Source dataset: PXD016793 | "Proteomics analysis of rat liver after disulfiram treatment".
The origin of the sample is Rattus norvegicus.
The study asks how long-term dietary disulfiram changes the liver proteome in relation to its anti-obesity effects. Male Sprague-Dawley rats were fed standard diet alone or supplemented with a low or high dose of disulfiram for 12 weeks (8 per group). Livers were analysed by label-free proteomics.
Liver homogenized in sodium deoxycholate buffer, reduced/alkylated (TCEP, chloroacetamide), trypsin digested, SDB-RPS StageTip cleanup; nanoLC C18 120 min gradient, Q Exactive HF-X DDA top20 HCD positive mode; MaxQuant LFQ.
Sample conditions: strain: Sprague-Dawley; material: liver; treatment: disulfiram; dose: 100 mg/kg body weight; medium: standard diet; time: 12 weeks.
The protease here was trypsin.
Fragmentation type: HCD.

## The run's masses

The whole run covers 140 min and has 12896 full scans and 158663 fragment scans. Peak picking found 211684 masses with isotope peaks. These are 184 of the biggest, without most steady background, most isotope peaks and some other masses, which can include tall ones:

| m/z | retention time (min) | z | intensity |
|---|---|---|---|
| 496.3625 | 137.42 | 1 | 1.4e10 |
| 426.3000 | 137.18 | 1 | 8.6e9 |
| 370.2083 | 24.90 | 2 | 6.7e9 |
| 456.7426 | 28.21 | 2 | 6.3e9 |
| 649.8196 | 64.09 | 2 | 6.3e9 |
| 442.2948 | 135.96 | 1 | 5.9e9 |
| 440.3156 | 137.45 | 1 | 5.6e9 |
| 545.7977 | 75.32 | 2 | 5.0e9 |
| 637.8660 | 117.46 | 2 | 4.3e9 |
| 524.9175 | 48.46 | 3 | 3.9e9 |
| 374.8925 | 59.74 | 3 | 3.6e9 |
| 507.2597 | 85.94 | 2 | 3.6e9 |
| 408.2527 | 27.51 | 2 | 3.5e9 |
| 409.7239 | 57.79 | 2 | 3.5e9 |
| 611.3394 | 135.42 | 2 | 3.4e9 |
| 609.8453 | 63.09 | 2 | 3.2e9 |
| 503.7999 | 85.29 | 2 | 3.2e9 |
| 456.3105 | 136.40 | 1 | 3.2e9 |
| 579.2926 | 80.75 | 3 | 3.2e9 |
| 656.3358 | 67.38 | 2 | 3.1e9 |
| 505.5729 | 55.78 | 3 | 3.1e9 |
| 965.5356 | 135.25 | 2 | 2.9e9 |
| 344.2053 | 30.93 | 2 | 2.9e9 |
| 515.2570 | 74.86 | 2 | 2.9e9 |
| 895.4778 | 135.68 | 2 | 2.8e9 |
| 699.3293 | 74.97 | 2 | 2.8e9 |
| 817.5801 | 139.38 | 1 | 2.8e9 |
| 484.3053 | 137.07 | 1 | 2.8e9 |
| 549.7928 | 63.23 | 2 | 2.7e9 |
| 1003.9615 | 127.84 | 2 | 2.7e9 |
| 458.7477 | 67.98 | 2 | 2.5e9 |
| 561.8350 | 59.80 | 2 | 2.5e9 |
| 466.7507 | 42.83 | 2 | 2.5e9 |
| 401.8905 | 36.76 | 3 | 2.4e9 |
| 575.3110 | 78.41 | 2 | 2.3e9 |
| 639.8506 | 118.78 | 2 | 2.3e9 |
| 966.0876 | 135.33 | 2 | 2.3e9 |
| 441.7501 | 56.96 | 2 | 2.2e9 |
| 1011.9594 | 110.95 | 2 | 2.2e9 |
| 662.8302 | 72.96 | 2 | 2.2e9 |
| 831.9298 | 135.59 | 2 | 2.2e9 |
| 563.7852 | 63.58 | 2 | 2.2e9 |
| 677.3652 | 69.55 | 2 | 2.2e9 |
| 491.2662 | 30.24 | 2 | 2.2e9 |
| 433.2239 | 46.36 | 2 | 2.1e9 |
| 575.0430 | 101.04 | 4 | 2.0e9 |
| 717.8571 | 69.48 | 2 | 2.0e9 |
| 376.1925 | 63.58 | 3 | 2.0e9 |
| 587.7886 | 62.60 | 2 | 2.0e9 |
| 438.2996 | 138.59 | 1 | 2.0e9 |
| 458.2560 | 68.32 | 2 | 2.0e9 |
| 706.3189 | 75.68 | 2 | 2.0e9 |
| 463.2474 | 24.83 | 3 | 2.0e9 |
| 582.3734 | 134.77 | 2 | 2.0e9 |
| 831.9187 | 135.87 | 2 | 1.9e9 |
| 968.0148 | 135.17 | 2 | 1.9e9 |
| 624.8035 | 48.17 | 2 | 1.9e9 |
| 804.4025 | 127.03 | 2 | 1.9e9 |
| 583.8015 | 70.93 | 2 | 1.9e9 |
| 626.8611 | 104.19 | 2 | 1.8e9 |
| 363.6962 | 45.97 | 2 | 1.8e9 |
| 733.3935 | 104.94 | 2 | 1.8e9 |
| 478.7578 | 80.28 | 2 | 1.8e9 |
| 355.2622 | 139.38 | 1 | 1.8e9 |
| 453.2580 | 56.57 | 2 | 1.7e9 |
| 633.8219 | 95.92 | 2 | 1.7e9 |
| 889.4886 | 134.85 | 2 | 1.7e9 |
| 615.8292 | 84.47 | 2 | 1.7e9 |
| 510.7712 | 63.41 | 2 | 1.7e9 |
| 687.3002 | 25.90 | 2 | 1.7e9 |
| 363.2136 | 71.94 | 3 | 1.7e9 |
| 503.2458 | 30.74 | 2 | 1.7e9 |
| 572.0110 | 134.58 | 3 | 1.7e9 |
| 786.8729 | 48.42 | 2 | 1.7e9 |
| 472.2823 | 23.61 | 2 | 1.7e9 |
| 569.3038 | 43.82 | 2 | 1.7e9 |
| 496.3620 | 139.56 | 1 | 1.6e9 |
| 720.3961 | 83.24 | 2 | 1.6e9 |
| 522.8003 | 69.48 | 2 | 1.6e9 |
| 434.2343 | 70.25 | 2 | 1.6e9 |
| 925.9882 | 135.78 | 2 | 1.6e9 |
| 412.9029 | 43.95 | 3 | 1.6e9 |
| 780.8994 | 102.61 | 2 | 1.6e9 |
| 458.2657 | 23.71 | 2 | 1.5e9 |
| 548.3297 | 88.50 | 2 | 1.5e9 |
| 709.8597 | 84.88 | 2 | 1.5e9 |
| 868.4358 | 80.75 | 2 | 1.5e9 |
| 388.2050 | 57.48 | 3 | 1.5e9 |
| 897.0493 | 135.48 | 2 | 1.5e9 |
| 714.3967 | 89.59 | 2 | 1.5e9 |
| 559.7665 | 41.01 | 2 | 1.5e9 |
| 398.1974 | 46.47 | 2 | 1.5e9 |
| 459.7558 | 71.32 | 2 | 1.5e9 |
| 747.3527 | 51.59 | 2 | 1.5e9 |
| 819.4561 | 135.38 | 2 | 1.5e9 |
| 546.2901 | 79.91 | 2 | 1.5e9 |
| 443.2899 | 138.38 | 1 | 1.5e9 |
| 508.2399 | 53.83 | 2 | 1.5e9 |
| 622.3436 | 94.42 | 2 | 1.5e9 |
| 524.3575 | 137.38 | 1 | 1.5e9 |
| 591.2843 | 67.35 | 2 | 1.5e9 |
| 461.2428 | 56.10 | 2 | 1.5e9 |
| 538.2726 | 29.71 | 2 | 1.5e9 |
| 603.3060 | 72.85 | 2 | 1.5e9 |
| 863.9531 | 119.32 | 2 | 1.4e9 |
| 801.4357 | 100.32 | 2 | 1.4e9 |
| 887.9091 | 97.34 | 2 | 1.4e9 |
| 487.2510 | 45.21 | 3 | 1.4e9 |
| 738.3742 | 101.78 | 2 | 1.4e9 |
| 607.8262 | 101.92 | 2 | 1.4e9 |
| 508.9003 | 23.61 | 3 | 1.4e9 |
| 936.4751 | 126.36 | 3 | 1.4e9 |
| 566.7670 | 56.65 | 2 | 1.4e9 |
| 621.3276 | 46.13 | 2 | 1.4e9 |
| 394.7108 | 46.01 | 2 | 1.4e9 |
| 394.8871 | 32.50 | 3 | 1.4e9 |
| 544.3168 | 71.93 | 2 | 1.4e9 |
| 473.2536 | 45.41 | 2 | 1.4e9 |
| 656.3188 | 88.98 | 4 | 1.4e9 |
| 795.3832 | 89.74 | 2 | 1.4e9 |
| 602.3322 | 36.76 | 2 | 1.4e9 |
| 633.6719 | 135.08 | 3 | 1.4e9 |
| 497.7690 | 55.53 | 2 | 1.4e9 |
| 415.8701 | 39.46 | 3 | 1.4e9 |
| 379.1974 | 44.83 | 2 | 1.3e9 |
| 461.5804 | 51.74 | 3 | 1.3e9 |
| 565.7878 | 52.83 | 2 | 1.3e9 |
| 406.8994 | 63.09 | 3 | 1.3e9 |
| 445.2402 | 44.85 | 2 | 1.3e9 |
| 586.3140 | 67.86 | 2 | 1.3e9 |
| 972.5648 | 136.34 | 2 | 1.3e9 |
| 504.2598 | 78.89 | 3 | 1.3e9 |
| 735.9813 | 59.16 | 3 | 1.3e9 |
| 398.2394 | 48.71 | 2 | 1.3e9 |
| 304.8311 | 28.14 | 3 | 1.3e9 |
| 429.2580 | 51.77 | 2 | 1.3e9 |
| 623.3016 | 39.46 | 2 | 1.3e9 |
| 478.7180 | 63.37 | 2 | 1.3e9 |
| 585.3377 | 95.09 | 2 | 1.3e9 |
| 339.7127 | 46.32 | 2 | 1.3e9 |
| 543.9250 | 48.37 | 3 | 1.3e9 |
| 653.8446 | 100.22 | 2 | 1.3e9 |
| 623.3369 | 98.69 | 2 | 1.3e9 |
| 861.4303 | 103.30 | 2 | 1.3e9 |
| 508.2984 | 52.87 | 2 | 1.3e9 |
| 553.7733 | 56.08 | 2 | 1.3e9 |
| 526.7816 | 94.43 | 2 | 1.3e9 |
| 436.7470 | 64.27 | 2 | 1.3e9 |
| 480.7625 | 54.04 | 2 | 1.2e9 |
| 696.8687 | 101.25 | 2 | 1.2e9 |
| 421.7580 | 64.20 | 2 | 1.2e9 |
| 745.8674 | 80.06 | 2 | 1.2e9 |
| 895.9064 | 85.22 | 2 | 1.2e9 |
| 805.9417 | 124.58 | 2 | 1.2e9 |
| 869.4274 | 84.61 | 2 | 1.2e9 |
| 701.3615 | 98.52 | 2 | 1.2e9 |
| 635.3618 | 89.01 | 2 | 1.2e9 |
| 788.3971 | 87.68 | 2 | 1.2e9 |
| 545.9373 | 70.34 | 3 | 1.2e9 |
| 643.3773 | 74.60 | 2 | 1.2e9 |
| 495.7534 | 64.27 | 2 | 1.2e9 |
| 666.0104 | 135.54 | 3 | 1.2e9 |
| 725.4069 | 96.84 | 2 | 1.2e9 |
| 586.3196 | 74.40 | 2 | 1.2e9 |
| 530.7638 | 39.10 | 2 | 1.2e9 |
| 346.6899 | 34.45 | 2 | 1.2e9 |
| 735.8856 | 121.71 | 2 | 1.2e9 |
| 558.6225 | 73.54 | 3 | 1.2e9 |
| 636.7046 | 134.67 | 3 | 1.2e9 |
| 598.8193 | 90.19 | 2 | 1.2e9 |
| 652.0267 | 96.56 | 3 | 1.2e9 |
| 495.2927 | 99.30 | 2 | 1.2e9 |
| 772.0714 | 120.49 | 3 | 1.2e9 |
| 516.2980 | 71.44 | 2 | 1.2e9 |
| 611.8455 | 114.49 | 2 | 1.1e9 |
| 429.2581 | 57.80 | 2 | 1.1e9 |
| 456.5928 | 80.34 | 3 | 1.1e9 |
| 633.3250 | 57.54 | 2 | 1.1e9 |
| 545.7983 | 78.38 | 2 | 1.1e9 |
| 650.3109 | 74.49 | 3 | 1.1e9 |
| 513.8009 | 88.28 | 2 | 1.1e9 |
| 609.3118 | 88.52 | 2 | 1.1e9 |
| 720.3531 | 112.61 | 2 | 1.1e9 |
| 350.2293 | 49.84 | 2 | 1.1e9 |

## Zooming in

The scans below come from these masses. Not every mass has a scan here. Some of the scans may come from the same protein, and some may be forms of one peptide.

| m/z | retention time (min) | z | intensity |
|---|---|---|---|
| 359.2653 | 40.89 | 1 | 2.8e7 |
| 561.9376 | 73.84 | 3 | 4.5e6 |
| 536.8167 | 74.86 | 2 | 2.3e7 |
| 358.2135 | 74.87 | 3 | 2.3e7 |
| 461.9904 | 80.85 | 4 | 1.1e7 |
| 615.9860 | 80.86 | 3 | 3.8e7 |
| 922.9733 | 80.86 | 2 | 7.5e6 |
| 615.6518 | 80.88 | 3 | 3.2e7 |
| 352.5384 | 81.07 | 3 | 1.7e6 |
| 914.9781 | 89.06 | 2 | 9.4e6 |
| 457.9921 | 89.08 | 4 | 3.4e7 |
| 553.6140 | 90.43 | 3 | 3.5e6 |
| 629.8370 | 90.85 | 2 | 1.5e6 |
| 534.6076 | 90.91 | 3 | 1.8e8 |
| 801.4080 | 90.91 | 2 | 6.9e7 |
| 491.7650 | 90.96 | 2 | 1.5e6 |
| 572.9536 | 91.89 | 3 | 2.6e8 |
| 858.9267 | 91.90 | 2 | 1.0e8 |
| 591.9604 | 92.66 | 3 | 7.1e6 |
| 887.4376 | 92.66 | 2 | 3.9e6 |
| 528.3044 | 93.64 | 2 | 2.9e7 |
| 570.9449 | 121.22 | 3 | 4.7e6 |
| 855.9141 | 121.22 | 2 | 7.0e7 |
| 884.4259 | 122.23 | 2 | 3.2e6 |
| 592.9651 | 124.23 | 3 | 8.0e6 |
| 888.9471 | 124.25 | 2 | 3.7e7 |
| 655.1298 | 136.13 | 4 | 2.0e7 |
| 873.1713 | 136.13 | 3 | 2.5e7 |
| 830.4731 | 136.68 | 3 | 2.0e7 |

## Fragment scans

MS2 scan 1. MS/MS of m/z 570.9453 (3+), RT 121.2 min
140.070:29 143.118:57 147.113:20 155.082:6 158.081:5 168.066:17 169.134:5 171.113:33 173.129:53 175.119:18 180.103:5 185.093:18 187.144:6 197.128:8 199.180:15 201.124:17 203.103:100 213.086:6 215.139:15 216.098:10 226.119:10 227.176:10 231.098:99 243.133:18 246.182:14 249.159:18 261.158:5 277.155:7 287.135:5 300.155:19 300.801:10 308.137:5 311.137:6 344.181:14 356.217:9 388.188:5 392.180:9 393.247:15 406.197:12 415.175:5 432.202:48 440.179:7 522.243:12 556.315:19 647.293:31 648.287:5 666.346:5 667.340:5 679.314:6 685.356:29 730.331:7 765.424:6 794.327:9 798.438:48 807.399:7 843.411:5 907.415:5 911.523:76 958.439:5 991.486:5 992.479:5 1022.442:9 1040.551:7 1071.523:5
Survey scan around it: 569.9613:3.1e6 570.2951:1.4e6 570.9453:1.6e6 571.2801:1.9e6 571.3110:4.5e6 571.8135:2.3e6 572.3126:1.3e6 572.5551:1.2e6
ID: GLELYLDLM(ox)SQPC(cam)R - 99%
Identified fragments:
| m/z | ion |
|---|---|
| 143.118 | a2 |
| 432.202 | y3 |
| 171.113 | b2 |
| 647.293 | y5 |
| 300.155 | b3 |
| 175.119 | y1 |
| 406.197 | int(ELY) |
| 794.327 | y6 |
| 392.180 | int(YLD) |
| 356.217 | int(LEL) |
| 1022.442 | y8 |
| 730.331 | y6-CH4SO |
| 415.175 | y3-NH3 |
| 388.188 | int(ELY-H2O) |
| 958.439 | y8-CH4SO |
| 907.415 | y7 |
| 1071.523 | y9-CH4SO |
| 843.411 | y7-CH4SO |
Probably mixed in: TELLEYFVK (2+, m/z 571.31): y1 147.113, b2 231.098, y2 246.182, b3 344.181, y3 393.247, y4 556.315, y5 685.356, y6 798.438, y7 911.523

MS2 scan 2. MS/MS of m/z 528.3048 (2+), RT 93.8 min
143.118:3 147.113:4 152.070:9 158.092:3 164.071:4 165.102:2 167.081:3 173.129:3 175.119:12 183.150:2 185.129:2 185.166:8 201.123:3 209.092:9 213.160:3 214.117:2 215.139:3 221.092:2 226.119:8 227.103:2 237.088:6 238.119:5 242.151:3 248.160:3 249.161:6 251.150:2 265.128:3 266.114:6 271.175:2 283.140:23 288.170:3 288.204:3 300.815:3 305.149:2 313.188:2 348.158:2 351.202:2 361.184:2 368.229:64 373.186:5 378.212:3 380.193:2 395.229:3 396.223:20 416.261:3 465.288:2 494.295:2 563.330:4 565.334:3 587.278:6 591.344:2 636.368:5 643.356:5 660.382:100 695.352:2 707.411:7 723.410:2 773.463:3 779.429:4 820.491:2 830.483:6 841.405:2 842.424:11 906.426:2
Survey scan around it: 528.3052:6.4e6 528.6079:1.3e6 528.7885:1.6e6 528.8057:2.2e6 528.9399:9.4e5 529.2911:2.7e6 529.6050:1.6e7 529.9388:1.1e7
ID: KN(-nh3)GIPFQLR - 55% or something else - 45%
Identified fragments:
| m/z | ion |
|---|---|
| 660.382 | y5 |
| 368.229 | a4 |
| 283.140 | b3 |
| 396.223 | b4 |
| 175.119 | y1 |
| 209.092 | b2-NH3 |
| 226.119 | b2 |
| 830.483 | y7 |
| 266.114 | b3-NH3 |
| 643.356 | y5-NH3 |
| 373.186 | int(PFQ) |
| 563.330 | y4 |
| 158.092 | y1-NH3 |
| 288.204 | y2 |
| 378.212 | b4-H2O |
| 265.128 | b3-H2O |
| 416.261 | y3 |
| 242.151 | int(QL) |
| 773.463 | y6 |
| 271.175 | y2-NH3 |

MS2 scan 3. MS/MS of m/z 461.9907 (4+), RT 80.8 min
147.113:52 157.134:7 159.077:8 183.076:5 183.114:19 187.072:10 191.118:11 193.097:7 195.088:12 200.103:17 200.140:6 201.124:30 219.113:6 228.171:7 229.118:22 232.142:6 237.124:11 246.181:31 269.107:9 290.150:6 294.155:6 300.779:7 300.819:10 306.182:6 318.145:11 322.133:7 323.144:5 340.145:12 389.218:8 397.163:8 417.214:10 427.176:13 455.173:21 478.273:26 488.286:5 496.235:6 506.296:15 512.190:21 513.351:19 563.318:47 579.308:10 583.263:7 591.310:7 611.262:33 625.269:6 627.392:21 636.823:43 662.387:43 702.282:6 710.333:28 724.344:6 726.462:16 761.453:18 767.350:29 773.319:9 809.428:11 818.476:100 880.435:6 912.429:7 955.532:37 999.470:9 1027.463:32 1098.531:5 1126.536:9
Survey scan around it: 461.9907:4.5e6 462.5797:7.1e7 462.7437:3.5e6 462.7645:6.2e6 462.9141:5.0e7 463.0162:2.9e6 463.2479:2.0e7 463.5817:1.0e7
ID: GQHYTDAFAQVNPLRK - 90%
Identified fragments:
| m/z | ion |
|---|---|
| 147.113 | y1 |
| 627.392 | y5 |
| 513.351 | y4 |
| 726.462 | y6 |
| 773.319 | b7 |
| 200.140 | y3-NH3²⁺ |
| 702.282 | b6 |
| 323.144 | b3 |
Probably mixed in: IDAMHGVVGPYVK (3+, m/z 462.58): b2 229.118, y2 246.181, y4 506.296, y5 563.318, y6 662.387, b7 724.344, y7 761.453, y8 818.476, b9 880.435, y9 955.532

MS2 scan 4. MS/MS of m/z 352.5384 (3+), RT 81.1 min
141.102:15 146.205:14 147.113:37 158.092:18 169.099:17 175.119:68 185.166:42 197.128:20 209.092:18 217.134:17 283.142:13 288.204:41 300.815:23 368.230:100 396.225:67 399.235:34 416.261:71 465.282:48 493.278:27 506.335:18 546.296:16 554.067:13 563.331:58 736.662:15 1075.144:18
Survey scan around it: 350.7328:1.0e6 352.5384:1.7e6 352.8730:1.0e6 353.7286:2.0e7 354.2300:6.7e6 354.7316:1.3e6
ID: KN(-nh3)GIPFQLR - 75% or something else - 25%
Identified fragments:
| m/z | ion |
|---|---|
| 368.230 | a4 |
| 416.261 | y3 |
| 175.119 | y1 |
| 396.225 | b4 |
| 563.331 | y4 |
| 465.282 | a5 |
| 288.204 | y2 |
| 399.235 | y3-NH3 |
| 493.278 | b5 |
| 209.092 | b2-NH3 |
| 158.092 | y1-NH3 |
| 283.142 | b3 |

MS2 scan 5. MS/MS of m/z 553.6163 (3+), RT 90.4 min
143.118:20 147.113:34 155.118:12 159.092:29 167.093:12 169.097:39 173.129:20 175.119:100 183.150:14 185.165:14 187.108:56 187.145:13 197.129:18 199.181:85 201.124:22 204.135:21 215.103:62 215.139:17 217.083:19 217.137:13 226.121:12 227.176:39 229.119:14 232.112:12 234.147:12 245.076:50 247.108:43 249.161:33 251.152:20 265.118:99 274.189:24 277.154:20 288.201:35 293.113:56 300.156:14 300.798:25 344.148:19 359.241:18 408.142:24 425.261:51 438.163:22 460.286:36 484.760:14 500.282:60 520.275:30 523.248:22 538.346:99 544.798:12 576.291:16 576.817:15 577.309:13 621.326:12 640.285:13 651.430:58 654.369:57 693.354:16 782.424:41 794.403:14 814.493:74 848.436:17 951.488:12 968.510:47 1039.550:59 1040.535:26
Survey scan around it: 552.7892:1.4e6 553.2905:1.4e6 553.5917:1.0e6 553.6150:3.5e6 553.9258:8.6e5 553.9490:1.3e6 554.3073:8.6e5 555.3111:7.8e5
ID: VDEYLAWQH(cam)TALR - 90%
Identified fragments:
| m/z | ion |
|---|---|
| 175.119 | y1 |
| 215.103 | b2 |
| 1039.550 | y8 |
| 654.369 | y5 |
| 187.108 | a2 |
| 968.510 | y7 |
| 782.424 | y6 |
| 460.286 | y4 |
| 288.201 | y2 |
| 520.275 | y8²⁺ |
| 159.092 | immonium W |
| 408.142 | int(DEY) |
| 344.148 | b3 |
| 359.241 | y3 |
| 576.817 | y9²⁺ |
| 484.760 | y7²⁺ |
| 951.488 | y7-NH3 |

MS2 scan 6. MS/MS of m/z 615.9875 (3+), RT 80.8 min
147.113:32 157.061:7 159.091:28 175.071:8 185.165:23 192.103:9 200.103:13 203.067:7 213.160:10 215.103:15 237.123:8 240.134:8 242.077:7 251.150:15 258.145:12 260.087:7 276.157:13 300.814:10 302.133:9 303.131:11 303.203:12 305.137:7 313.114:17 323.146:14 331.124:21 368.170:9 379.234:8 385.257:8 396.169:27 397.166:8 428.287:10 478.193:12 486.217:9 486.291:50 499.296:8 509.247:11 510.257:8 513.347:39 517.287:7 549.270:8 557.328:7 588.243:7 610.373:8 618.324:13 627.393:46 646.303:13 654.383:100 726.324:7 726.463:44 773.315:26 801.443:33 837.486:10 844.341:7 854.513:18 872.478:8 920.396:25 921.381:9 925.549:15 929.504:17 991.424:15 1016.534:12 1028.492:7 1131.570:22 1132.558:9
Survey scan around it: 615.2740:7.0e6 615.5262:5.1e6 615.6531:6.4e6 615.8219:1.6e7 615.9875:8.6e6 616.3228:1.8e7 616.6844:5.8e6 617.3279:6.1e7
ID: GQHYTDAFAQVNPLRK selected as M+1 - 99%
Identified fragments:
| m/z | ion |
|---|---|
| 627.393 | y5 |
| 726.463 | y6 |
| 513.347 | y4 |
| 147.113 | y1 |
| 773.315 | b7 |
| 920.396 | b8 |
| 854.513 | y7 |
| 991.424 | b9 |
| 925.549 | y8 |
| 323.146 | b3 |
| 837.486 | y7-NH3 |
| 486.217 | b4 |
| 610.373 | y5-NH3 |
| 305.137 | b3-H2O |

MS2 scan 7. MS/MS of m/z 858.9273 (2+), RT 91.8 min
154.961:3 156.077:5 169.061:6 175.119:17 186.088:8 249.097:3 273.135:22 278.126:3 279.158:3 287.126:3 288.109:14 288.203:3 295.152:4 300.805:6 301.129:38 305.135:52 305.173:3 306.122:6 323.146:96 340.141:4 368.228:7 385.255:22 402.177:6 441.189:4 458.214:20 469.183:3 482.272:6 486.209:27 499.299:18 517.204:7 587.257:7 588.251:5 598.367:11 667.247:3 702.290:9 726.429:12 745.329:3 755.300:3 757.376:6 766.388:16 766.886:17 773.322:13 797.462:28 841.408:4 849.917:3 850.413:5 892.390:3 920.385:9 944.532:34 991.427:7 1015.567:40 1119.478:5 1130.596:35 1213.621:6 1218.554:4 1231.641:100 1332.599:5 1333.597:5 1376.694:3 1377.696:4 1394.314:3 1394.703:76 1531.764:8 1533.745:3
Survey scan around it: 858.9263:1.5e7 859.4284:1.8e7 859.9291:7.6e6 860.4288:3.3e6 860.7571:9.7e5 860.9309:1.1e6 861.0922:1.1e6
Compared with scan 3, the neutral mass is about 128.09 Da lighter. Shared peaks include scan 3's b3, b6 and b7. Moved by the same mass: that scan's y4 to 385.255 (y3 here), y5 to 499.299 (y4 here), y6 to 598.367 (y5 here).
ID: GQHYTDAFAQVNPLR - 99%
Identified fragments:
| m/z | ion |
|---|---|
| 1231.641 | y11 |
| 323.146 | b3 |
| 1394.703 | y12 |
| 305.135 | b3-H2O |
| 1015.567 | y9 |
| 301.129 | int(HY) |
| 1130.596 | y10 |
| 944.532 | y8 |
| 797.462 | y7 |
| 486.209 | b4 |
| 273.135 | int(HY-CO) |
| 385.255 | y3 |
| 458.214 | a4 |
| 499.299 | y4 |
| 175.119 | y1 |
| 766.886 | y13²⁺ 13C |
| 766.388 | y13²⁺ |
| 773.322 | b7 |
| 726.429 | y6 |
| 598.367 | y5 |
| 702.290 | b6 |
| 920.385 | b8 |
| 1531.764 | y13 |
| 186.088 | b2 |
| 517.204 | int(HYTD) |
| 587.257 | b5 |
| 368.228 | y3-NH3 |
| 991.427 | b9 |
| 1213.621 | y11-H2O |
| 169.061 | b2-NH3 |
| 757.376 | y13-H2O²⁺ |
| 306.122 | b3-NH3 |
| 402.177 | int(HYT) |
| 482.272 | y4-NH3 |
| 1333.597 | b12 13C |
| 1332.599 | b12 |
| 1119.478 | b10 |
| 850.413 | p-NH3²⁺ |
| 295.152 | a3 |
| 1218.554 | b11 |
| 1377.696 | y12-H2O 13C |
| 745.329 | a7 |
| 469.183 | b4-NH3 |
| 849.917 | p-H2O²⁺ |
| 1376.694 | y12-H2O |
| 892.390 | a8 |
| 288.203 | y2 |

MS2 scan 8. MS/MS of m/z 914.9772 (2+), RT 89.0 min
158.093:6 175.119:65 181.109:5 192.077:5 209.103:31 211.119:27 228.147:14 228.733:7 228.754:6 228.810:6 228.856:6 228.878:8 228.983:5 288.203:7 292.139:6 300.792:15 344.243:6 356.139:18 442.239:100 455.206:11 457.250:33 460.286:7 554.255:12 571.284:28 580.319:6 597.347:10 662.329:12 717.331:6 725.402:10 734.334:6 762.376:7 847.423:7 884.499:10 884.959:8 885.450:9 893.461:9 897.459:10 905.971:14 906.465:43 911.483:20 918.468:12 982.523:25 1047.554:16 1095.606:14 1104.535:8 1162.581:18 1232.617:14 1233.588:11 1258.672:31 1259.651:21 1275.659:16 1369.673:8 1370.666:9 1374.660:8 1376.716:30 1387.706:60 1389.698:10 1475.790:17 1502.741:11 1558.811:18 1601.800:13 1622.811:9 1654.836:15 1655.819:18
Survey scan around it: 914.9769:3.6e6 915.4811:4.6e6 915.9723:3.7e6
Relative to scan 5, this peptide measures about 170.11 Da heavier. The peaks in common include that scan's y1, y2 and y4.
ID: ARVDEYLAWQHTALR - 99%
Identified fragments:
| m/z | ion |
|---|---|
| 442.239 | b4 |
| 175.119 | y1 |
| 1387.706 | y11 |
| 906.465 | p-NH3²⁺ |
| 1258.672 | y10 |
| 571.284 | b5 |
| 211.119 | b2-NH3 |
| 982.523 | y8 |
| 911.483 | y7 |
| 1654.836 | b14 |
| 1232.617 | b10 |
| 905.971 | p-H2O²⁺ |
| 1095.606 | y9 |
| 228.147 | b2 |
| 1601.800 | y13 |
| 918.468 | b8 |
| 554.255 | b5-NH3 |
| 1502.741 | y12 |
| 597.347 | y5 |
| 725.402 | y6 |
| 1370.666 | y11-NH3 |
| 893.461 | y7-H2O |
| 1369.673 | b11 |
| 1104.535 | b9 |
| 847.423 | b7 |
| 288.203 | y2 |
| 460.286 | y4 |
| 762.376 | b13-H2O²⁺ |
| 734.334 | b6 |
| 717.331 | b6-NH3 |
| 580.319 | y5-NH3 |
| 158.093 | y1-NH3 |
Probably mixed in: AHM(ox)VTLDYTVQVPGAGR (2+, m/z 915.96): b2 209.103, b3 356.139, b4 455.206, y5 457.250, y9 884.499, y10 1047.554, y11 1162.581, y13 1376.716, y14 1475.790, y15 1622.811

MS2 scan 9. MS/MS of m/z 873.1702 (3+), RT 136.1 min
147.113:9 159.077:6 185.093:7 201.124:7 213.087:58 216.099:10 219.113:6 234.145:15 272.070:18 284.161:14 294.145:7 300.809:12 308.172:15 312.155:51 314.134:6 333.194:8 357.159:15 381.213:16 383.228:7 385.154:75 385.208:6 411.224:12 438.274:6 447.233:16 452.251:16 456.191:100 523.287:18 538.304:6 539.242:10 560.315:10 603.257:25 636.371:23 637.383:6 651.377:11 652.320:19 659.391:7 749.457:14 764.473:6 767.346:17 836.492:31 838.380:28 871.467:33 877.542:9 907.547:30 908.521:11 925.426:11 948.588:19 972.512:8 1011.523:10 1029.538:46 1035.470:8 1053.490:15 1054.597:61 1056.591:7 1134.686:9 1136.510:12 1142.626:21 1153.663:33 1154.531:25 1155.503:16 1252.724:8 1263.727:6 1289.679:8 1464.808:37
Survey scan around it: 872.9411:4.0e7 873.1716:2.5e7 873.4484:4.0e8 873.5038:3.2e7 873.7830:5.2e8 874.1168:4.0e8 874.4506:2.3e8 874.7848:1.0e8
ID: KVPALKDGDFVLAESVAILLYLSR - 90%
Identified fragments:
| m/z | ion |
|---|---|
| 948.588 | y8 |
| 651.377 | y5 |
| 877.542 | y7 |
| 1134.686 | y10 |
| 1263.727 | y11 |
| 764.473 | y6 |
| 538.304 | y4 |
Probably mixed in: GIHC(cam)AIDASQTPDVVFASILAAFSK (3+, m/z 873.45): y1 147.113, y2 234.145, b3 308.172, y3 381.213, y4 452.251, y5 523.287, b5 539.242, y6 636.371, b6 652.320, y7 749.457, b7 767.346, b8 838.380, y10 1054.597, y11 1153.663, b11 1154.531, y12 1252.724, y14 1464.808

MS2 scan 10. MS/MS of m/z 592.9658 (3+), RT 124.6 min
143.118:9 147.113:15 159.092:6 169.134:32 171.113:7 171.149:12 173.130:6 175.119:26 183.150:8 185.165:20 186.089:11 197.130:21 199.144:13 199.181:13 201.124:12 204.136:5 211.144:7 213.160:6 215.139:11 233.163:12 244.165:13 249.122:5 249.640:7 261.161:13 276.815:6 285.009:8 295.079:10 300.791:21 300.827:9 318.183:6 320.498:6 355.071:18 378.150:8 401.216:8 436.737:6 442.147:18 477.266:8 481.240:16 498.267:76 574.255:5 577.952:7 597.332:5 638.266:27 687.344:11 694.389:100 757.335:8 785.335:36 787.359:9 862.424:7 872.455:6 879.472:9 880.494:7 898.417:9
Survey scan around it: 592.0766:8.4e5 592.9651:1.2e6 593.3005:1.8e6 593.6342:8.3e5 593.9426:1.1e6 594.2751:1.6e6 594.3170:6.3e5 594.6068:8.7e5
ID: M(ox)M(ox)FPVFLGQPVPPER - 99%
Identified fragments:
| m/z | ion |
|---|---|
| 694.389 | y6 |
| 498.267 | y4 |
| 785.335 | b6 |
| 169.134 | int(PV-CO) |
| 638.266 | b5 |
| 175.119 | y1 |
| 197.130 | int(PV) |
| 442.147 | b3 |
| 481.240 | y4-NH3 |
| 261.161 | int(FL) |
| 233.163 | int(FL-CO) |
| 186.089 | int(GQ) |
| 295.079 | b2 |
| 879.472 | y8 |
| 898.417 | b7 |
| 143.118 | int(LG-CO) |
| 401.216 | y3 |
| 378.150 | b3-CH4SO |
| 249.640 | y4²⁺ |
| 171.113 | int(LG) |
| 318.183 | int(FLG) |
| 597.332 | y5 |

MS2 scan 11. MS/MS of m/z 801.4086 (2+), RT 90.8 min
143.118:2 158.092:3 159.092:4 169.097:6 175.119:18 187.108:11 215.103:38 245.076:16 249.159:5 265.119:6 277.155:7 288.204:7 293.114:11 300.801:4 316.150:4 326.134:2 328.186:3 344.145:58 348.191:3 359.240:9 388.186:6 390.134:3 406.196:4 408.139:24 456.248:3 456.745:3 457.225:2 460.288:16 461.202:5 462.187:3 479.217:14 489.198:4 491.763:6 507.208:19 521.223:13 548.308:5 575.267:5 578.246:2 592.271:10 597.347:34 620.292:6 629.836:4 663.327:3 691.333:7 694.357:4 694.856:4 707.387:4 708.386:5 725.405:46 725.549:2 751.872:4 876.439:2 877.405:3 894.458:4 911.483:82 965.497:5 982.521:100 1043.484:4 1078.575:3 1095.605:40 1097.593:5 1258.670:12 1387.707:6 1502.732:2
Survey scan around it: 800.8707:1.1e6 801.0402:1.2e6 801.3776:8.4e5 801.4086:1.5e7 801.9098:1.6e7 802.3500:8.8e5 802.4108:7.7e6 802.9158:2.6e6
Relative to scan 5, this peptide measures about 57.02 Da lighter. The peaks in common include that scan's b2, b3, y1, y2, y3 and y4. Moved by the same mass, divided by the ion's charge: scan 5's y5 to 597.347, y6 to 725.405, y7 to 911.483, y7²⁺ to 456.248, y8 to 982.521.
ID: VDEYLAWQHTALR - 99%
Identified fragments:
| m/z | ion |
|---|---|
| 982.521 | y8 |
| 911.483 | y7 |
| 344.145 | b3 |
| 725.405 | y6 |
| 1095.605 | y9 |
| 215.103 | b2 |
| 597.347 | y5 |
| 408.139 | int(DEY) |
| 507.208 | b4 |
| 175.119 | y1 |
| 245.076 | int(DE) |
| 460.288 | y4 |
| 479.217 | a4 |
| 521.223 | int(DEYL) |
| 1258.670 | y10 |
| 187.108 | a2 |
| 293.114 | int(EY) |
| 359.240 | y3 |
| 691.333 | b6 |
| 277.155 | int(YL) |
| 288.204 | y2 |
| 265.119 | int(EY-CO) |
| 491.763 | y8²⁺ |
| 620.292 | b5 |
| 1387.707 | y11 |
| 388.186 | int(EYL-H2O) |
| 249.159 | int(YL-CO) |
| 548.308 | y9²⁺ |
| 965.497 | y8-NH3 |
| 406.196 | int(EYL) |
| 159.092 | immonium W |
| 629.836 | y10²⁺ |
| 316.150 | a3 |
| 694.856 | y11²⁺ 13C |
| 751.872 | y12²⁺ |
| 694.357 | y11²⁺ |
| 707.387 | y6-H2O |
| 894.458 | y7-NH3 |
| 489.198 | b4-H2O |
| 348.191 | int(YLA) |
| 877.405 | b7 |
| 456.745 | y7²⁺ 13C |
| 158.092 | y1-NH3 |
| 456.248 | y7²⁺ |
| 1078.575 | y9-NH3 |
| 1502.732 | y12 |
| 326.134 | b3-H2O |

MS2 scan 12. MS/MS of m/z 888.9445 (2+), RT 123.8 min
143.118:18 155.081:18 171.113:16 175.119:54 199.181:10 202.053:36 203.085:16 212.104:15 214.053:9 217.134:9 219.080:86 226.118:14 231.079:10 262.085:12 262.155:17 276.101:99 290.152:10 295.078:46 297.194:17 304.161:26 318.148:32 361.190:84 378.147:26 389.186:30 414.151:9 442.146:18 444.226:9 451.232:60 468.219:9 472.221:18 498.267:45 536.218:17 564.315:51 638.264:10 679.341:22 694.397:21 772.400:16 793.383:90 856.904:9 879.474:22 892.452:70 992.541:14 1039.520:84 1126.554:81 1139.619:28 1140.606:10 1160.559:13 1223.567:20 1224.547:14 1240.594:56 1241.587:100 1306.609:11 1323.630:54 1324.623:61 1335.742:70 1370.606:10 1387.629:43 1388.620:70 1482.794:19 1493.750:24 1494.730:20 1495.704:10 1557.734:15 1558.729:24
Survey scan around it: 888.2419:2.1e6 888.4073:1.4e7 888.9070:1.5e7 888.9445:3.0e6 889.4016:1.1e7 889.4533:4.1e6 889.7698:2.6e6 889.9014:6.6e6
Same neutral mass as scan 10, in a different charge state. The peaks in common include scan 10's b2, b3, b5, y1, y4, y6 and y8.
ID: M(ox)M(ox)FPVFLGQPVPPER - 99%
Identified fragments:
| m/z | ion |
|---|---|
| 1335.742 | y12 |
| 175.119 | y1 |
| 295.078 | b2 |
| 498.267 | y4 |
| 1139.619 | y10 |
| 304.161 | y2 |
| 378.147 | b3-CH4SO |
| 879.474 | y8 |
| 694.397 | y6 |
| 1482.794 | y13 |
| 442.146 | b3 |
| 992.541 | y9 |
| 231.079 | b2-CH4SO |
| 638.264 | b5 |
| 414.151 | a3 |

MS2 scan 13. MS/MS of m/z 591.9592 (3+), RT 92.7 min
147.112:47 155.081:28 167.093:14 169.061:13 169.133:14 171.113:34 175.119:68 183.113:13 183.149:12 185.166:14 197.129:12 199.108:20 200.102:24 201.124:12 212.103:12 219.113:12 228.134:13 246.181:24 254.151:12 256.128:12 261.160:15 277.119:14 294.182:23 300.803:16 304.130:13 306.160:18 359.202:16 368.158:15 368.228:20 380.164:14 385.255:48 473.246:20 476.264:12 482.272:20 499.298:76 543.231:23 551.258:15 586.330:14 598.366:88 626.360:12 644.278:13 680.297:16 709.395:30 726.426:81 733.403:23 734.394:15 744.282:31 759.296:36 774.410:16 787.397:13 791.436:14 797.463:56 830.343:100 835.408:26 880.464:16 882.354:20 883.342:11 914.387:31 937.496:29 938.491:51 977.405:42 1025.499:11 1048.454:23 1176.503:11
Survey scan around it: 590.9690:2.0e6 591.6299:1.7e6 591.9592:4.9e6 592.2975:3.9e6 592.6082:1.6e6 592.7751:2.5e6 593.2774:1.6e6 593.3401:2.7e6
Against scan 7, the neutral mass is about 57.02 Da heavier. Recurring here: scan 7's y1, y3, y4, y5, y6 and y7. Shifted by that mass: that scan's b3 to 380.164, b4 to 543.231, b5 to 644.278, b6 to 759.296, b7 to 830.343.
ID: GQH(cam)YTDAFAQVNPLR - 65% or (cam)-GQHYTDAFAQVNPLR - 5% or something else - 30%
Positional isomers that this scan does not fully resolve.
Identified fragments under the best match:
| m/z | ion |
|---|---|
| 830.343 | b7 |
| 598.366 | y5 |
| 726.426 | y6 |
| 499.298 | y4 |
| 175.119 | y1 |
| 797.463 | y7 |
| 385.255 | y3 |
| 977.405 | b8 |
| 759.296 | b6 |
| 709.395 | y6-NH3 |
| 200.102 | int(AQ) |
| 1048.454 | b9 |
| 543.231 | b4 |
| 368.228 | y3-NH3 |
| 482.272 | y4-NH3 |
| 380.164 | b3 |
| 169.061 | b2-NH3 |
| 644.278 | b5 |
| 228.134 | int(QV) |
| 212.103 | int(NP) |
| 219.113 | int(AF) |
| 1176.503 | b10 |

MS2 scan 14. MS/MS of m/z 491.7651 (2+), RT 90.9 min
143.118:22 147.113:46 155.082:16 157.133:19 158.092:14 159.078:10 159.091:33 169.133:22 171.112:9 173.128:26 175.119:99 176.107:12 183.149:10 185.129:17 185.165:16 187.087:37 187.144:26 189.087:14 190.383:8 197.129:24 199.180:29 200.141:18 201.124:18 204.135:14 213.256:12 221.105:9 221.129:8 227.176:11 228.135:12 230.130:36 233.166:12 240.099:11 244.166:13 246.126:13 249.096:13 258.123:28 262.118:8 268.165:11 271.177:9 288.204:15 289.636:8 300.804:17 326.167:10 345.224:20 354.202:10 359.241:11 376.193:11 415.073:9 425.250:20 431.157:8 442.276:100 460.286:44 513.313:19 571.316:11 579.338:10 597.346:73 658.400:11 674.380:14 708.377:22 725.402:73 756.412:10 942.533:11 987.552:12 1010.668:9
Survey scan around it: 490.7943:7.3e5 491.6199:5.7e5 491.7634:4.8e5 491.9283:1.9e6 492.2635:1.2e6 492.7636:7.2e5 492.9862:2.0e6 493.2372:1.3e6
Relative to scan 11, the neutral mass is about 619.29 Da lighter. Shared peaks include that scan's y1, y2, y3, y4, y5 and y6. Moved by the same mass: that scan's b7 to 258.123 (b2 here).
ID: AWQHTALR - 99%
Identified fragments:
| m/z | ion |
|---|---|
| 442.276 | y4-H2O |
| 175.119 | y1 |
| 725.402 | y6 |
| 597.346 | y5 |
| 460.286 | y4 |
| 230.130 | a2 |
| 159.091 | immonium W |
| 258.123 | b2 |
| 708.377 | y6-NH3 |
| 157.133 | int(AL-CO) |
| 185.129 | int(AL) |
| 288.204 | y2 |
| 158.092 | y1-NH3 |
| 359.241 | y3 |
| 579.338 | y5-H2O |
| 354.202 | y6-H2O²⁺ |
| 271.177 | y2-NH3 |

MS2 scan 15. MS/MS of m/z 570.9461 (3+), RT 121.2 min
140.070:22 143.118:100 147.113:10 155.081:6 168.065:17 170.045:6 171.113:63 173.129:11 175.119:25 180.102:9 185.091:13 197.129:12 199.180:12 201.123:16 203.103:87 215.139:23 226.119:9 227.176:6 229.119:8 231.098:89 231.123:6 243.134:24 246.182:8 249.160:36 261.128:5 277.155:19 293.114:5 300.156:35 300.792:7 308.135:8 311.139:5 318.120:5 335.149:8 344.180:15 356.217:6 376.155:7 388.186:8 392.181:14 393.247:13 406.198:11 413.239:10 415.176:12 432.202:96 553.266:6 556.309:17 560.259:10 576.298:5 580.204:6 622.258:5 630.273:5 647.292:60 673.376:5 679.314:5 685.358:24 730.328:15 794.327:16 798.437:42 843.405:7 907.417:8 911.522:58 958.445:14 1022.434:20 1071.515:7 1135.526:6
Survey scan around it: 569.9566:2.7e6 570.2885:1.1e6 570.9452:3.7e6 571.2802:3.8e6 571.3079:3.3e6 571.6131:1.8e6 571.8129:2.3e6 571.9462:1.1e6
The same precursor as scan 1 and at about the same time. Shared peaks include that scan's b2, b3, y1, y3, y5, y6, y7 and y8.
ID: GLELYLDLM(ox)SQPC(cam)R - 99%
Identified fragments:
| m/z | ion |
|---|---|
| 143.118 | a2 |
| 432.202 | y3 |
| 171.113 | b2 |
| 647.292 | y5 |
| 300.156 | b3 |
| 175.119 | y1 |
| 1022.434 | y8 |
| 794.327 | y6 |
| 730.328 | y6-CH4SO |
| 958.445 | y8-CH4SO |
| 392.181 | int(YLD) |
| 415.176 | y3-NH3 |
| 406.198 | int(ELY) |
| 413.239 | b4 |
| 560.259 | y4 |
| 907.417 | y7 |
| 335.149 | y2 |
| 388.186 | int(ELY-H2O) |
| 376.155 | int(DLM(ox)) |
| 1135.526 | y9 |
| 356.217 | int(LEL) |
| 576.298 | b5 |
| 318.120 | y2-NH3 |
| 630.273 | y5-NH3 |
Probably mixed in: TELLEYFVK (2+, m/z 571.31): y1 147.113, b2 231.098, y2 246.182, b3 344.180, y3 393.247, y4 556.309, y5 685.358, y6 798.437, y7 911.522

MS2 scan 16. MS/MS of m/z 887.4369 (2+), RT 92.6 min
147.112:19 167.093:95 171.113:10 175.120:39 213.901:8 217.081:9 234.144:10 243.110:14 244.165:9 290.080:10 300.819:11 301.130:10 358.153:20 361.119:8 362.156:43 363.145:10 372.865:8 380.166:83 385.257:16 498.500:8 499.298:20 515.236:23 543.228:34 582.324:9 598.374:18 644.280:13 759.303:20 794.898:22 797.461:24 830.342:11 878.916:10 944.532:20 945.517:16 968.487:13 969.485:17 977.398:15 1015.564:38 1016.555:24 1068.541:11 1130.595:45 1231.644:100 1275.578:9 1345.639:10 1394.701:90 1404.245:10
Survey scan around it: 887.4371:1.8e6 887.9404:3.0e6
Compared with scan 7, the neutral mass is about 57.02 Da heavier. Shared peaks include that scan's y4, y5, y7, y8, y9, y10, y11 and y12. Moved by the same mass: scan 7's b3 to 380.166, b4 to 543.228, b5 to 644.280, b6 to 759.303, b7 to 830.342.
ID: GQH(cam)YTDAFAQVNPLR - 65% or (cam)-GQHYTDAFAQVNPLR - 10% or something else - 25%
Positional isomers that this scan does not fully resolve.
Identified fragments under the best match:
| m/z | ion |
|---|---|
| 1231.644 | y11 |
| 1394.701 | y12 |
| 380.166 | b3 |
| 1130.595 | y10 |
| 362.156 | b3-H2O |
| 175.120 | y1 |
| 1015.564 | y9 |
| 543.228 | b4 |
| 797.461 | y7 |
| 515.236 | a4 |
| 794.898 | y13²⁺ |
| 499.298 | y4 |
| 358.153 | int(H(cam)Y) |
| 944.532 | y8 |
| 759.303 | b6 |
| 598.374 | y5 |
| 385.257 | y3 |
| 977.398 | b8 |
| 644.280 | b5 |
| 830.342 | b7 |
| 363.145 | b3-NH3 |
| 878.916 | p-NH3²⁺ |
| 1275.578 | b11 |
| 217.081 | int(TD) |

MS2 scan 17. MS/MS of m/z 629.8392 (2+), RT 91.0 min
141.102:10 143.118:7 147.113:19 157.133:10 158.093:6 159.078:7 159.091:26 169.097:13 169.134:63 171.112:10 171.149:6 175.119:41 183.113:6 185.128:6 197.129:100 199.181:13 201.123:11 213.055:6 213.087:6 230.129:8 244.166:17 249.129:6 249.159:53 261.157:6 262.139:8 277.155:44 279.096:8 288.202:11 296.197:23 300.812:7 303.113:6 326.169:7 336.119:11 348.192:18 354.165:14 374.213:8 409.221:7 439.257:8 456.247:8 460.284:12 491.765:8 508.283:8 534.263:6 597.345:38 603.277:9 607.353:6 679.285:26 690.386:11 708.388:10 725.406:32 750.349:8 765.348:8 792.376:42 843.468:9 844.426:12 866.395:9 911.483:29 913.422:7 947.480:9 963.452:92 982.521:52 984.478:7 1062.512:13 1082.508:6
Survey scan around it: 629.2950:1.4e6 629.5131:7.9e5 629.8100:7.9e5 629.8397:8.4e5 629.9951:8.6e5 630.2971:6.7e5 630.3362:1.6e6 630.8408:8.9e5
Against scan 14, the neutral mass is about 276.15 Da heavier. The peaks in common include that scan's y1, y2, y4, y5 and y6.
ID: YLAWQHTALR - 99%
Identified fragments:
| m/z | ion |
|---|---|
| 249.159 | a2 |
| 982.521 | y8 |
| 277.155 | b2 |
| 175.119 | y1 |
| 597.345 | y5 |
| 725.406 | y6 |
| 911.483 | y7 |
| 159.091 | immonium W |
| 348.192 | b3 |
| 460.284 | y4 |
| 288.202 | y2 |
| 456.247 | y7²⁺ |
| 491.765 | y8²⁺ |
| 158.093 | y1-NH3 |

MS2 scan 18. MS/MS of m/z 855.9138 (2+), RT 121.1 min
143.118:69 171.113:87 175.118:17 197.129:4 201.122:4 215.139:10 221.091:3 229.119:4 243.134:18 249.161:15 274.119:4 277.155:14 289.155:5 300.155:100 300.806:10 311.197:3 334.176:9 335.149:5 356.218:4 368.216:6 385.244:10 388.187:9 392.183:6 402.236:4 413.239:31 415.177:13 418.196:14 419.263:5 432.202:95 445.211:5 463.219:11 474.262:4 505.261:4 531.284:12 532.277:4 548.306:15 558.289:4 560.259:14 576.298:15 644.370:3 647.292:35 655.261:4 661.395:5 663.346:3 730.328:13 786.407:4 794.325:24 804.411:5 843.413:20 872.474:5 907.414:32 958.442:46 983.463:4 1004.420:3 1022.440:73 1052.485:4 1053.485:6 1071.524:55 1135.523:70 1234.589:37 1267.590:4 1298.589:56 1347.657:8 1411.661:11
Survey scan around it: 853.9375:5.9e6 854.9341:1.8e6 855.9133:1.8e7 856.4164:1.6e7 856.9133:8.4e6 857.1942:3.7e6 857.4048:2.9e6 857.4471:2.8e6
Same neutral mass as scan 1, in a different charge state and at about the same time. Recurring here: that scan's b2, b3, y1, y3, y5, y6, y7 and y8.
ID: GLELYLDLM(ox)SQPC(cam)R - 99%
Identified fragments:
| m/z | ion |
|---|---|
| 300.155 | b3 |
| 432.202 | y3 |
| 171.113 | b2 |
| 1022.440 | y8 |
| 1135.523 | y9 |
| 143.118 | a2 |
| 1298.589 | y10 |
| 1071.524 | y9-CH4SO |
| 958.442 | y8-CH4SO |
| 1234.589 | y10-CH4SO |
| 647.292 | y5 |
| 907.414 | y7 |
| 413.239 | b4 |
| 794.325 | y6 |
| 843.413 | y7-CH4SO |
| 243.134 | int(LE) |
| 175.118 | y1 |
| 249.161 | int(LY-CO) |
| 548.306 | a5 |
| 576.298 | b5 |
| 560.259 | y4 |
| 277.155 | int(LY) |
| 730.328 | y6-CH4SO |
| 415.177 | y3-NH3 |
| 1411.661 | y11 |
| 385.244 | a4 |
| 215.139 | int(LE-CO) |
| 392.183 | int(YLD) |
| 804.411 | b7 |
| 335.149 | y2 |
| 558.289 | b5-H2O |
| 201.122 | int(LD-CO) |
| 229.119 | int(LD) |
| 356.218 | int(LEL) |
| 786.407 | b7-H2O |
| 505.261 | int(LYLD) |
| 1004.420 | y8-H2O |

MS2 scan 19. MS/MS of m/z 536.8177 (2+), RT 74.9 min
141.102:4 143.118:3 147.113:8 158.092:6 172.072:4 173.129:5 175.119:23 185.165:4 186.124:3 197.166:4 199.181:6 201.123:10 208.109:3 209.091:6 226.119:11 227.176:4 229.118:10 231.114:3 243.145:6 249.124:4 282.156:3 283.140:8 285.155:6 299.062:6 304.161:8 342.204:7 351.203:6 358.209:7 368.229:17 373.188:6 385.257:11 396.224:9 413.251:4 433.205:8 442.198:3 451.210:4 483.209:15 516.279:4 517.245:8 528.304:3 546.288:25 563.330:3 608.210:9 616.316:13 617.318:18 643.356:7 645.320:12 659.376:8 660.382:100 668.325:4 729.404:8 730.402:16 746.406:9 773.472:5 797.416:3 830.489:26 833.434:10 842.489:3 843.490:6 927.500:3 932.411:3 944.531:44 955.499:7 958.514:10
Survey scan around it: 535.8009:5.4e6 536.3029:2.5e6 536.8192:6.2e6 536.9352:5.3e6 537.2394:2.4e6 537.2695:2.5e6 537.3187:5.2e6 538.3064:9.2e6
ID: KNGIPFQLR - 99%
Identified fragments:
| m/z | ion |
|---|---|
| 660.382 | y5 |
| 944.531 | y8 |
| 830.489 | y7 |
| 175.119 | y1 |
| 385.257 | a4 |
| 226.119 | b2-NH3 |
| 396.224 | b4-NH3 |
| 283.140 | b3-NH3 |
| 643.356 | y5-NH3 |
| 158.092 | y1-NH3 |
| 243.145 | b2 |
| 285.155 | int(NGI) |
| 373.188 | int(PFQ) |
| 773.472 | y6 |
| 172.072 | int(NG) |
| 413.251 | b4 |
| 927.500 | y8-NH3 |
| 528.304 | p-NH3²⁺ |
| 563.330 | y4 |
| 282.156 | b3-H2O |
Probably mixed in: IDILVNNGGR (2+, m/z 535.80): b2 229.118, b3 342.204, y5 517.245, y6 616.316, y7 729.404, y8 842.489

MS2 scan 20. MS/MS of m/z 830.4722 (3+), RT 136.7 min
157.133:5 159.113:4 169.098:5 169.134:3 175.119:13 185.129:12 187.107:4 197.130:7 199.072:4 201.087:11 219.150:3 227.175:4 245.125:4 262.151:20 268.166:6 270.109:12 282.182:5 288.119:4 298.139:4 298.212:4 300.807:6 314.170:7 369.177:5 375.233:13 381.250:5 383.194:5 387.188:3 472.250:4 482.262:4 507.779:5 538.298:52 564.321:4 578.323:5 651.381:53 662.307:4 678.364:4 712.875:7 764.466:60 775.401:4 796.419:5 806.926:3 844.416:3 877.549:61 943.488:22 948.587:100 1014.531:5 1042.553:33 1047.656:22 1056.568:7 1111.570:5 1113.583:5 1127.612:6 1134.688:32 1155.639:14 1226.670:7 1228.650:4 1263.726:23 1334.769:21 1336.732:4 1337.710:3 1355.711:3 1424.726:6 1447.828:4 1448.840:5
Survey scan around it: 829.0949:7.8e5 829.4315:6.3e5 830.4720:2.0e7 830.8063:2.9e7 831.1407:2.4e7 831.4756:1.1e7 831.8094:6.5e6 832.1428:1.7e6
Relative to scan 9, the neutral mass is about 128.09 Da lighter. Recurring here: that scan's y4, y5, y6, y7, y8, y10 and y11.
ID: VPALKDGDFVLAESVAILLYLSR - 99%
Identified fragments:
| m/z | ion |
|---|---|
| 948.587 | y8 |
| 877.549 | y7 |
| 764.466 | y6 |
| 651.381 | y5 |
| 538.298 | y4 |
| 1042.553 | b10 |
| 1134.688 | y10 |
| 1263.726 | y11 |
| 943.488 | b9 |
| 1047.656 | y9 |
| 1334.769 | y12 |
| 262.151 | y2 |
| 1155.639 | b11 |
| 375.233 | y3 |
| 175.119 | y1 |
| 185.129 | int(AL) |
| 270.109 | int(AES-H2O) |
| 201.087 | int(AE) |
| 1226.670 | b12 |
| 314.170 | int(LAE) |
| 197.130 | b2 |
| 712.875 | b14-H2O²⁺ |
| 268.166 | b3 |
| 1424.726 | b14-H2O |
| 381.250 | b4 |
| 282.182 | int(PAL) |
| 578.323 | b11²⁺ |
| 796.419 | b8 |
| 169.098 | int(PA) |
| 157.133 | int(AL-CO) |
| 678.364 | b13²⁺ |
| 288.119 | int(AES) |
| 227.175 | int(IL) |
| 245.125 | y2-NH3 |
| 159.113 | int(SV-CO) |
| 187.107 | int(SV) |
| 472.250 | b9²⁺ |
| 298.212 | int(AIL) |
| 387.188 | int(AESV) |
| 169.134 | a2 |
| 1355.711 | b13 |
| 806.926 | b16²⁺ |
| 1337.710 | b13-H2O |

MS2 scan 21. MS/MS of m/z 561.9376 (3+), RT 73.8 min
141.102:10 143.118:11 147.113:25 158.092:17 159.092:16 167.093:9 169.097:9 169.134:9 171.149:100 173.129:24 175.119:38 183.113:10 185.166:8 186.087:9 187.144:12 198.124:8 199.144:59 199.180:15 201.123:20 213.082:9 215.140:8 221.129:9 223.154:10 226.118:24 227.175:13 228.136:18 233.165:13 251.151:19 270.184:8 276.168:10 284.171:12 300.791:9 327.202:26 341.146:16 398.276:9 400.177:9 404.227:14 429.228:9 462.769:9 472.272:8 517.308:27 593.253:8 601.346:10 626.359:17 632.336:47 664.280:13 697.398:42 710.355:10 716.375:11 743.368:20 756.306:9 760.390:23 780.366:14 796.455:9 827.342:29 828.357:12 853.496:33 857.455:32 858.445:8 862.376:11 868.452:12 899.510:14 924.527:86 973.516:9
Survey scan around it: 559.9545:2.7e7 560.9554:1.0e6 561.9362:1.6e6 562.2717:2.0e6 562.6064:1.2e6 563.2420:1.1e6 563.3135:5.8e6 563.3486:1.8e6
ID: (cam)-APDHWYPQDLQTR - 25% or APDH(cam)WYPQDLQTR - 15% or something else - 60%
Positional isomers that this scan does not fully resolve.
Identified fragments under the best match:
| m/z | ion |
|---|---|
| 632.336 | y5 |
| 175.119 | y1 |
| 857.455 | y7 |
| 827.342 | b6 |
| 517.308 | y4 |
| 226.118 | b2 |
| 760.390 | y6 |
| 743.368 | y6-NH3 |
| 158.092 | y1-NH3 |
| 159.092 | immonium W |
| 341.146 | b3 |
| 404.227 | y3 |
| 664.280 | b5 |
| 276.168 | y2 |
| 429.228 | y7²⁺ |
| 198.124 | a2 |

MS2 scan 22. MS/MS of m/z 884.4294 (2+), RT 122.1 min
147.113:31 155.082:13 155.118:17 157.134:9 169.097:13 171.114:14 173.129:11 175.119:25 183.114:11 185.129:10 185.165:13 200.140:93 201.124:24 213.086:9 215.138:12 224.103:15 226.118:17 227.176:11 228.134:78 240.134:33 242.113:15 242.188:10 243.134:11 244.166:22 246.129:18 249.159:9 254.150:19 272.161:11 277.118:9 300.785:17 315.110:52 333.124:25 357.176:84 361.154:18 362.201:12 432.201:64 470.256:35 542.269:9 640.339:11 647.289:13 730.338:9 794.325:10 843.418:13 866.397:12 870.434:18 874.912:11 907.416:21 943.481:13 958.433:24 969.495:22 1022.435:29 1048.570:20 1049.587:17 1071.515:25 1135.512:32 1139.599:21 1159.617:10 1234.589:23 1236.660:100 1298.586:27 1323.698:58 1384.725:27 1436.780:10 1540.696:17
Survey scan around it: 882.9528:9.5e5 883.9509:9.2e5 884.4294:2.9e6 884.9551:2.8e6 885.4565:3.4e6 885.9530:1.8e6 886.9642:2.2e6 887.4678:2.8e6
Relative to scan 15, the neutral mass is about 57.03 Da heavier. The peaks in common include that scan's y1, y3, y5, y6, y7, y8 and y9. Shifted by that mass: scan 15's b2 to 228.134, b3 to 357.176, b4 to 470.256.
ID: (cam)-GLELYLDLM(ox)SQPC(cam)R - 70% or something else - 30%
Identified fragments:
| m/z | ion |
|---|---|
| 200.140 | a2 |
| 357.176 | b3 |
| 228.134 | b2 |
| 432.201 | y3 |
| 470.256 | b4 |
| 1135.512 | y9 |
| 1022.435 | y8 |
| 1298.586 | y10 |
| 1071.515 | y9-CH4SO |
| 175.119 | y1 |
| 958.433 | y8-CH4SO |
| 1234.589 | y10-CH4SO |
| 907.416 | y7 |
| 1540.696 | y12 |
| 843.418 | b7-H2O |
| 647.289 | y5 |
| 794.325 | y6 |

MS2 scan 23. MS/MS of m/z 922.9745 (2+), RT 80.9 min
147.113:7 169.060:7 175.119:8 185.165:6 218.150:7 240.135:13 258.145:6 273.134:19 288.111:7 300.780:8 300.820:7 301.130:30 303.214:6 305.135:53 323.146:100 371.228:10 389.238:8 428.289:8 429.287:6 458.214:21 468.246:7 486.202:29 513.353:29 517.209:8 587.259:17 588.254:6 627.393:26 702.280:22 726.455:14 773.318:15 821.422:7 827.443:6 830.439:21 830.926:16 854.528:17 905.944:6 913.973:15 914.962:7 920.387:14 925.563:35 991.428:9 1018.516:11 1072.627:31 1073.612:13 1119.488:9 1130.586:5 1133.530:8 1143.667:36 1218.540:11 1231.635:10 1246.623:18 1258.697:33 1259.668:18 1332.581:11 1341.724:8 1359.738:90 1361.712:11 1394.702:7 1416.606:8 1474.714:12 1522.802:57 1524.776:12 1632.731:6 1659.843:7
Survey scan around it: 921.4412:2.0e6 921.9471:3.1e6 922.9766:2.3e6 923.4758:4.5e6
The same neutral mass as scan 3, at another charge and at about the same time. Recurring here: that scan's b3, b6, b7, y1, y4, y5 and y6.
ID: GQHYTDAFAQVNPLRK - 99%
Identified fragments:
| m/z | ion |
|---|---|
| 323.146 | b3 |
| 1359.738 | y12 |
| 1522.802 | y13 |
| 305.135 | b3-H2O |
| 1143.667 | y10 |
| 925.563 | y8 |
| 1258.697 | y11 |
| 1072.627 | y9 |
| 301.130 | int(HY) |
| 513.353 | y4 |
| 486.202 | b4 |
| 627.393 | y5 |
| 702.280 | b6 |
| 830.439 | y14²⁺ |
| 458.214 | a4 |
| 273.134 | int(HY-CO) |
| 854.528 | y7 |
| 587.259 | b5 |
| 773.318 | b7 |
| 913.973 | p-H2O²⁺ |
| 920.387 | b8 |
| 726.455 | y6 |
| 1218.540 | b11 |
| 1332.581 | b12 |
| 1119.488 | b10 |
| 991.428 | b9 |
| 1341.724 | y12-H2O |
| 169.060 | b2-NH3 |
| 147.113 | y1 |
| 821.422 | y14-H2O²⁺ |
| 1659.843 | y14 |
| 303.214 | y2 |

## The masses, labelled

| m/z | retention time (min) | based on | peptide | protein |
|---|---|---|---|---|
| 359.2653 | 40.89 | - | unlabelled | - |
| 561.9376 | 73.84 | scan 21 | (cam)-APDHWYPQDLQTR (only a guess) | Gstt3, if the peptide is right |
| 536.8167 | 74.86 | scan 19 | KNGIPFQLR | Gstt3 |
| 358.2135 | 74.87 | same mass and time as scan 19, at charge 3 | KNGIPFQLR | Gstt3 |
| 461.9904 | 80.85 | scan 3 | GQHYTDAFAQVNPLRK | Gstt3 |
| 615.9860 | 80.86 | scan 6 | GQHYTDAFAQVNPLRK selected as M+1 | Gstt3 |
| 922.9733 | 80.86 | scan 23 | GQHYTDAFAQVNPLRK | Gstt3 |
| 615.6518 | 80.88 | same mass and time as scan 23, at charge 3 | GQHYTDAFAQVNPLRK | Gstt3 |
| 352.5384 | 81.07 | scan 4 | KN(-nh3)GIPFQLR (uncertain) | Gstt3, if the peptide is right |
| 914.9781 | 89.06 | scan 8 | ARVDEYLAWQHTALR | Gstt3 |
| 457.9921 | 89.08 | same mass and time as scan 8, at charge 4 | ARVDEYLAWQHTALR | Gstt3 |
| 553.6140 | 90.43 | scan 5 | VDEYLAWQH(cam)TALR | Gstt3 |
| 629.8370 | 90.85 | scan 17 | YLAWQHTALR | Gstt3 |
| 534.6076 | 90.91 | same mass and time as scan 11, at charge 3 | VDEYLAWQHTALR | Gstt3 |
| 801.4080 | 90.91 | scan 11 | VDEYLAWQHTALR | Gstt3 |
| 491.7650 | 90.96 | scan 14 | AWQHTALR | Gstt3 |
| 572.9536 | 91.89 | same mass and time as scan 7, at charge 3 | GQHYTDAFAQVNPLR | Gstt3 |
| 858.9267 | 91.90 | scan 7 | GQHYTDAFAQVNPLR | Gstt3 |
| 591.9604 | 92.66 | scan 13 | GQH(cam)YTDAFAQVNPLR (uncertain) | Gstt3, if the peptide is right |
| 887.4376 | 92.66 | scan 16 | GQH(cam)YTDAFAQVNPLR (uncertain) | Gstt3, if the peptide is right |
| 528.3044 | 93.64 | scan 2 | KN(-nh3)GIPFQLR (uncertain) | Gstt3, if the peptide is right |
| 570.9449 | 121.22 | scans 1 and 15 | GLELYLDLM(ox)SQPC(cam)R | Gstt3 |
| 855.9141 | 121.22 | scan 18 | GLELYLDLM(ox)SQPC(cam)R | Gstt3 |
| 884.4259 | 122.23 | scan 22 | (cam)-GLELYLDLM(ox)SQPC(cam)R (uncertain) | Gstt3, if the peptide is right |
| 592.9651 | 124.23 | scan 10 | M(ox)M(ox)FPVFLGQPVPPER | Gstt3 |
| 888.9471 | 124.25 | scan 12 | M(ox)M(ox)FPVFLGQPVPPER | Gstt3 |
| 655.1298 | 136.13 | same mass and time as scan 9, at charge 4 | KVPALKDGDFVLAESVAILLYLSR | Gstt3 |
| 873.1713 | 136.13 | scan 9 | KVPALKDGDFVLAESVAILLYLSR | Gstt3 |
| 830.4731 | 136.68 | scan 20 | VPALKDGDFVLAESVAILLYLSR | Gstt3 |

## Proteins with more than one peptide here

- Scans 1, 3, 5, 6, 7, 8, 9, 10, 11, 12, 14, 15, 17, 18, 19, 20 and 23: 11 peptides of glutathione transferase (Gstt3, A0A8I6GKZ0). These scans cover residues 59-72, 80-88, 95-133, 150-164 and 175-189 of its 298 residues. Scans 2, 4, 13, 16, 21 and 22 may belong here too.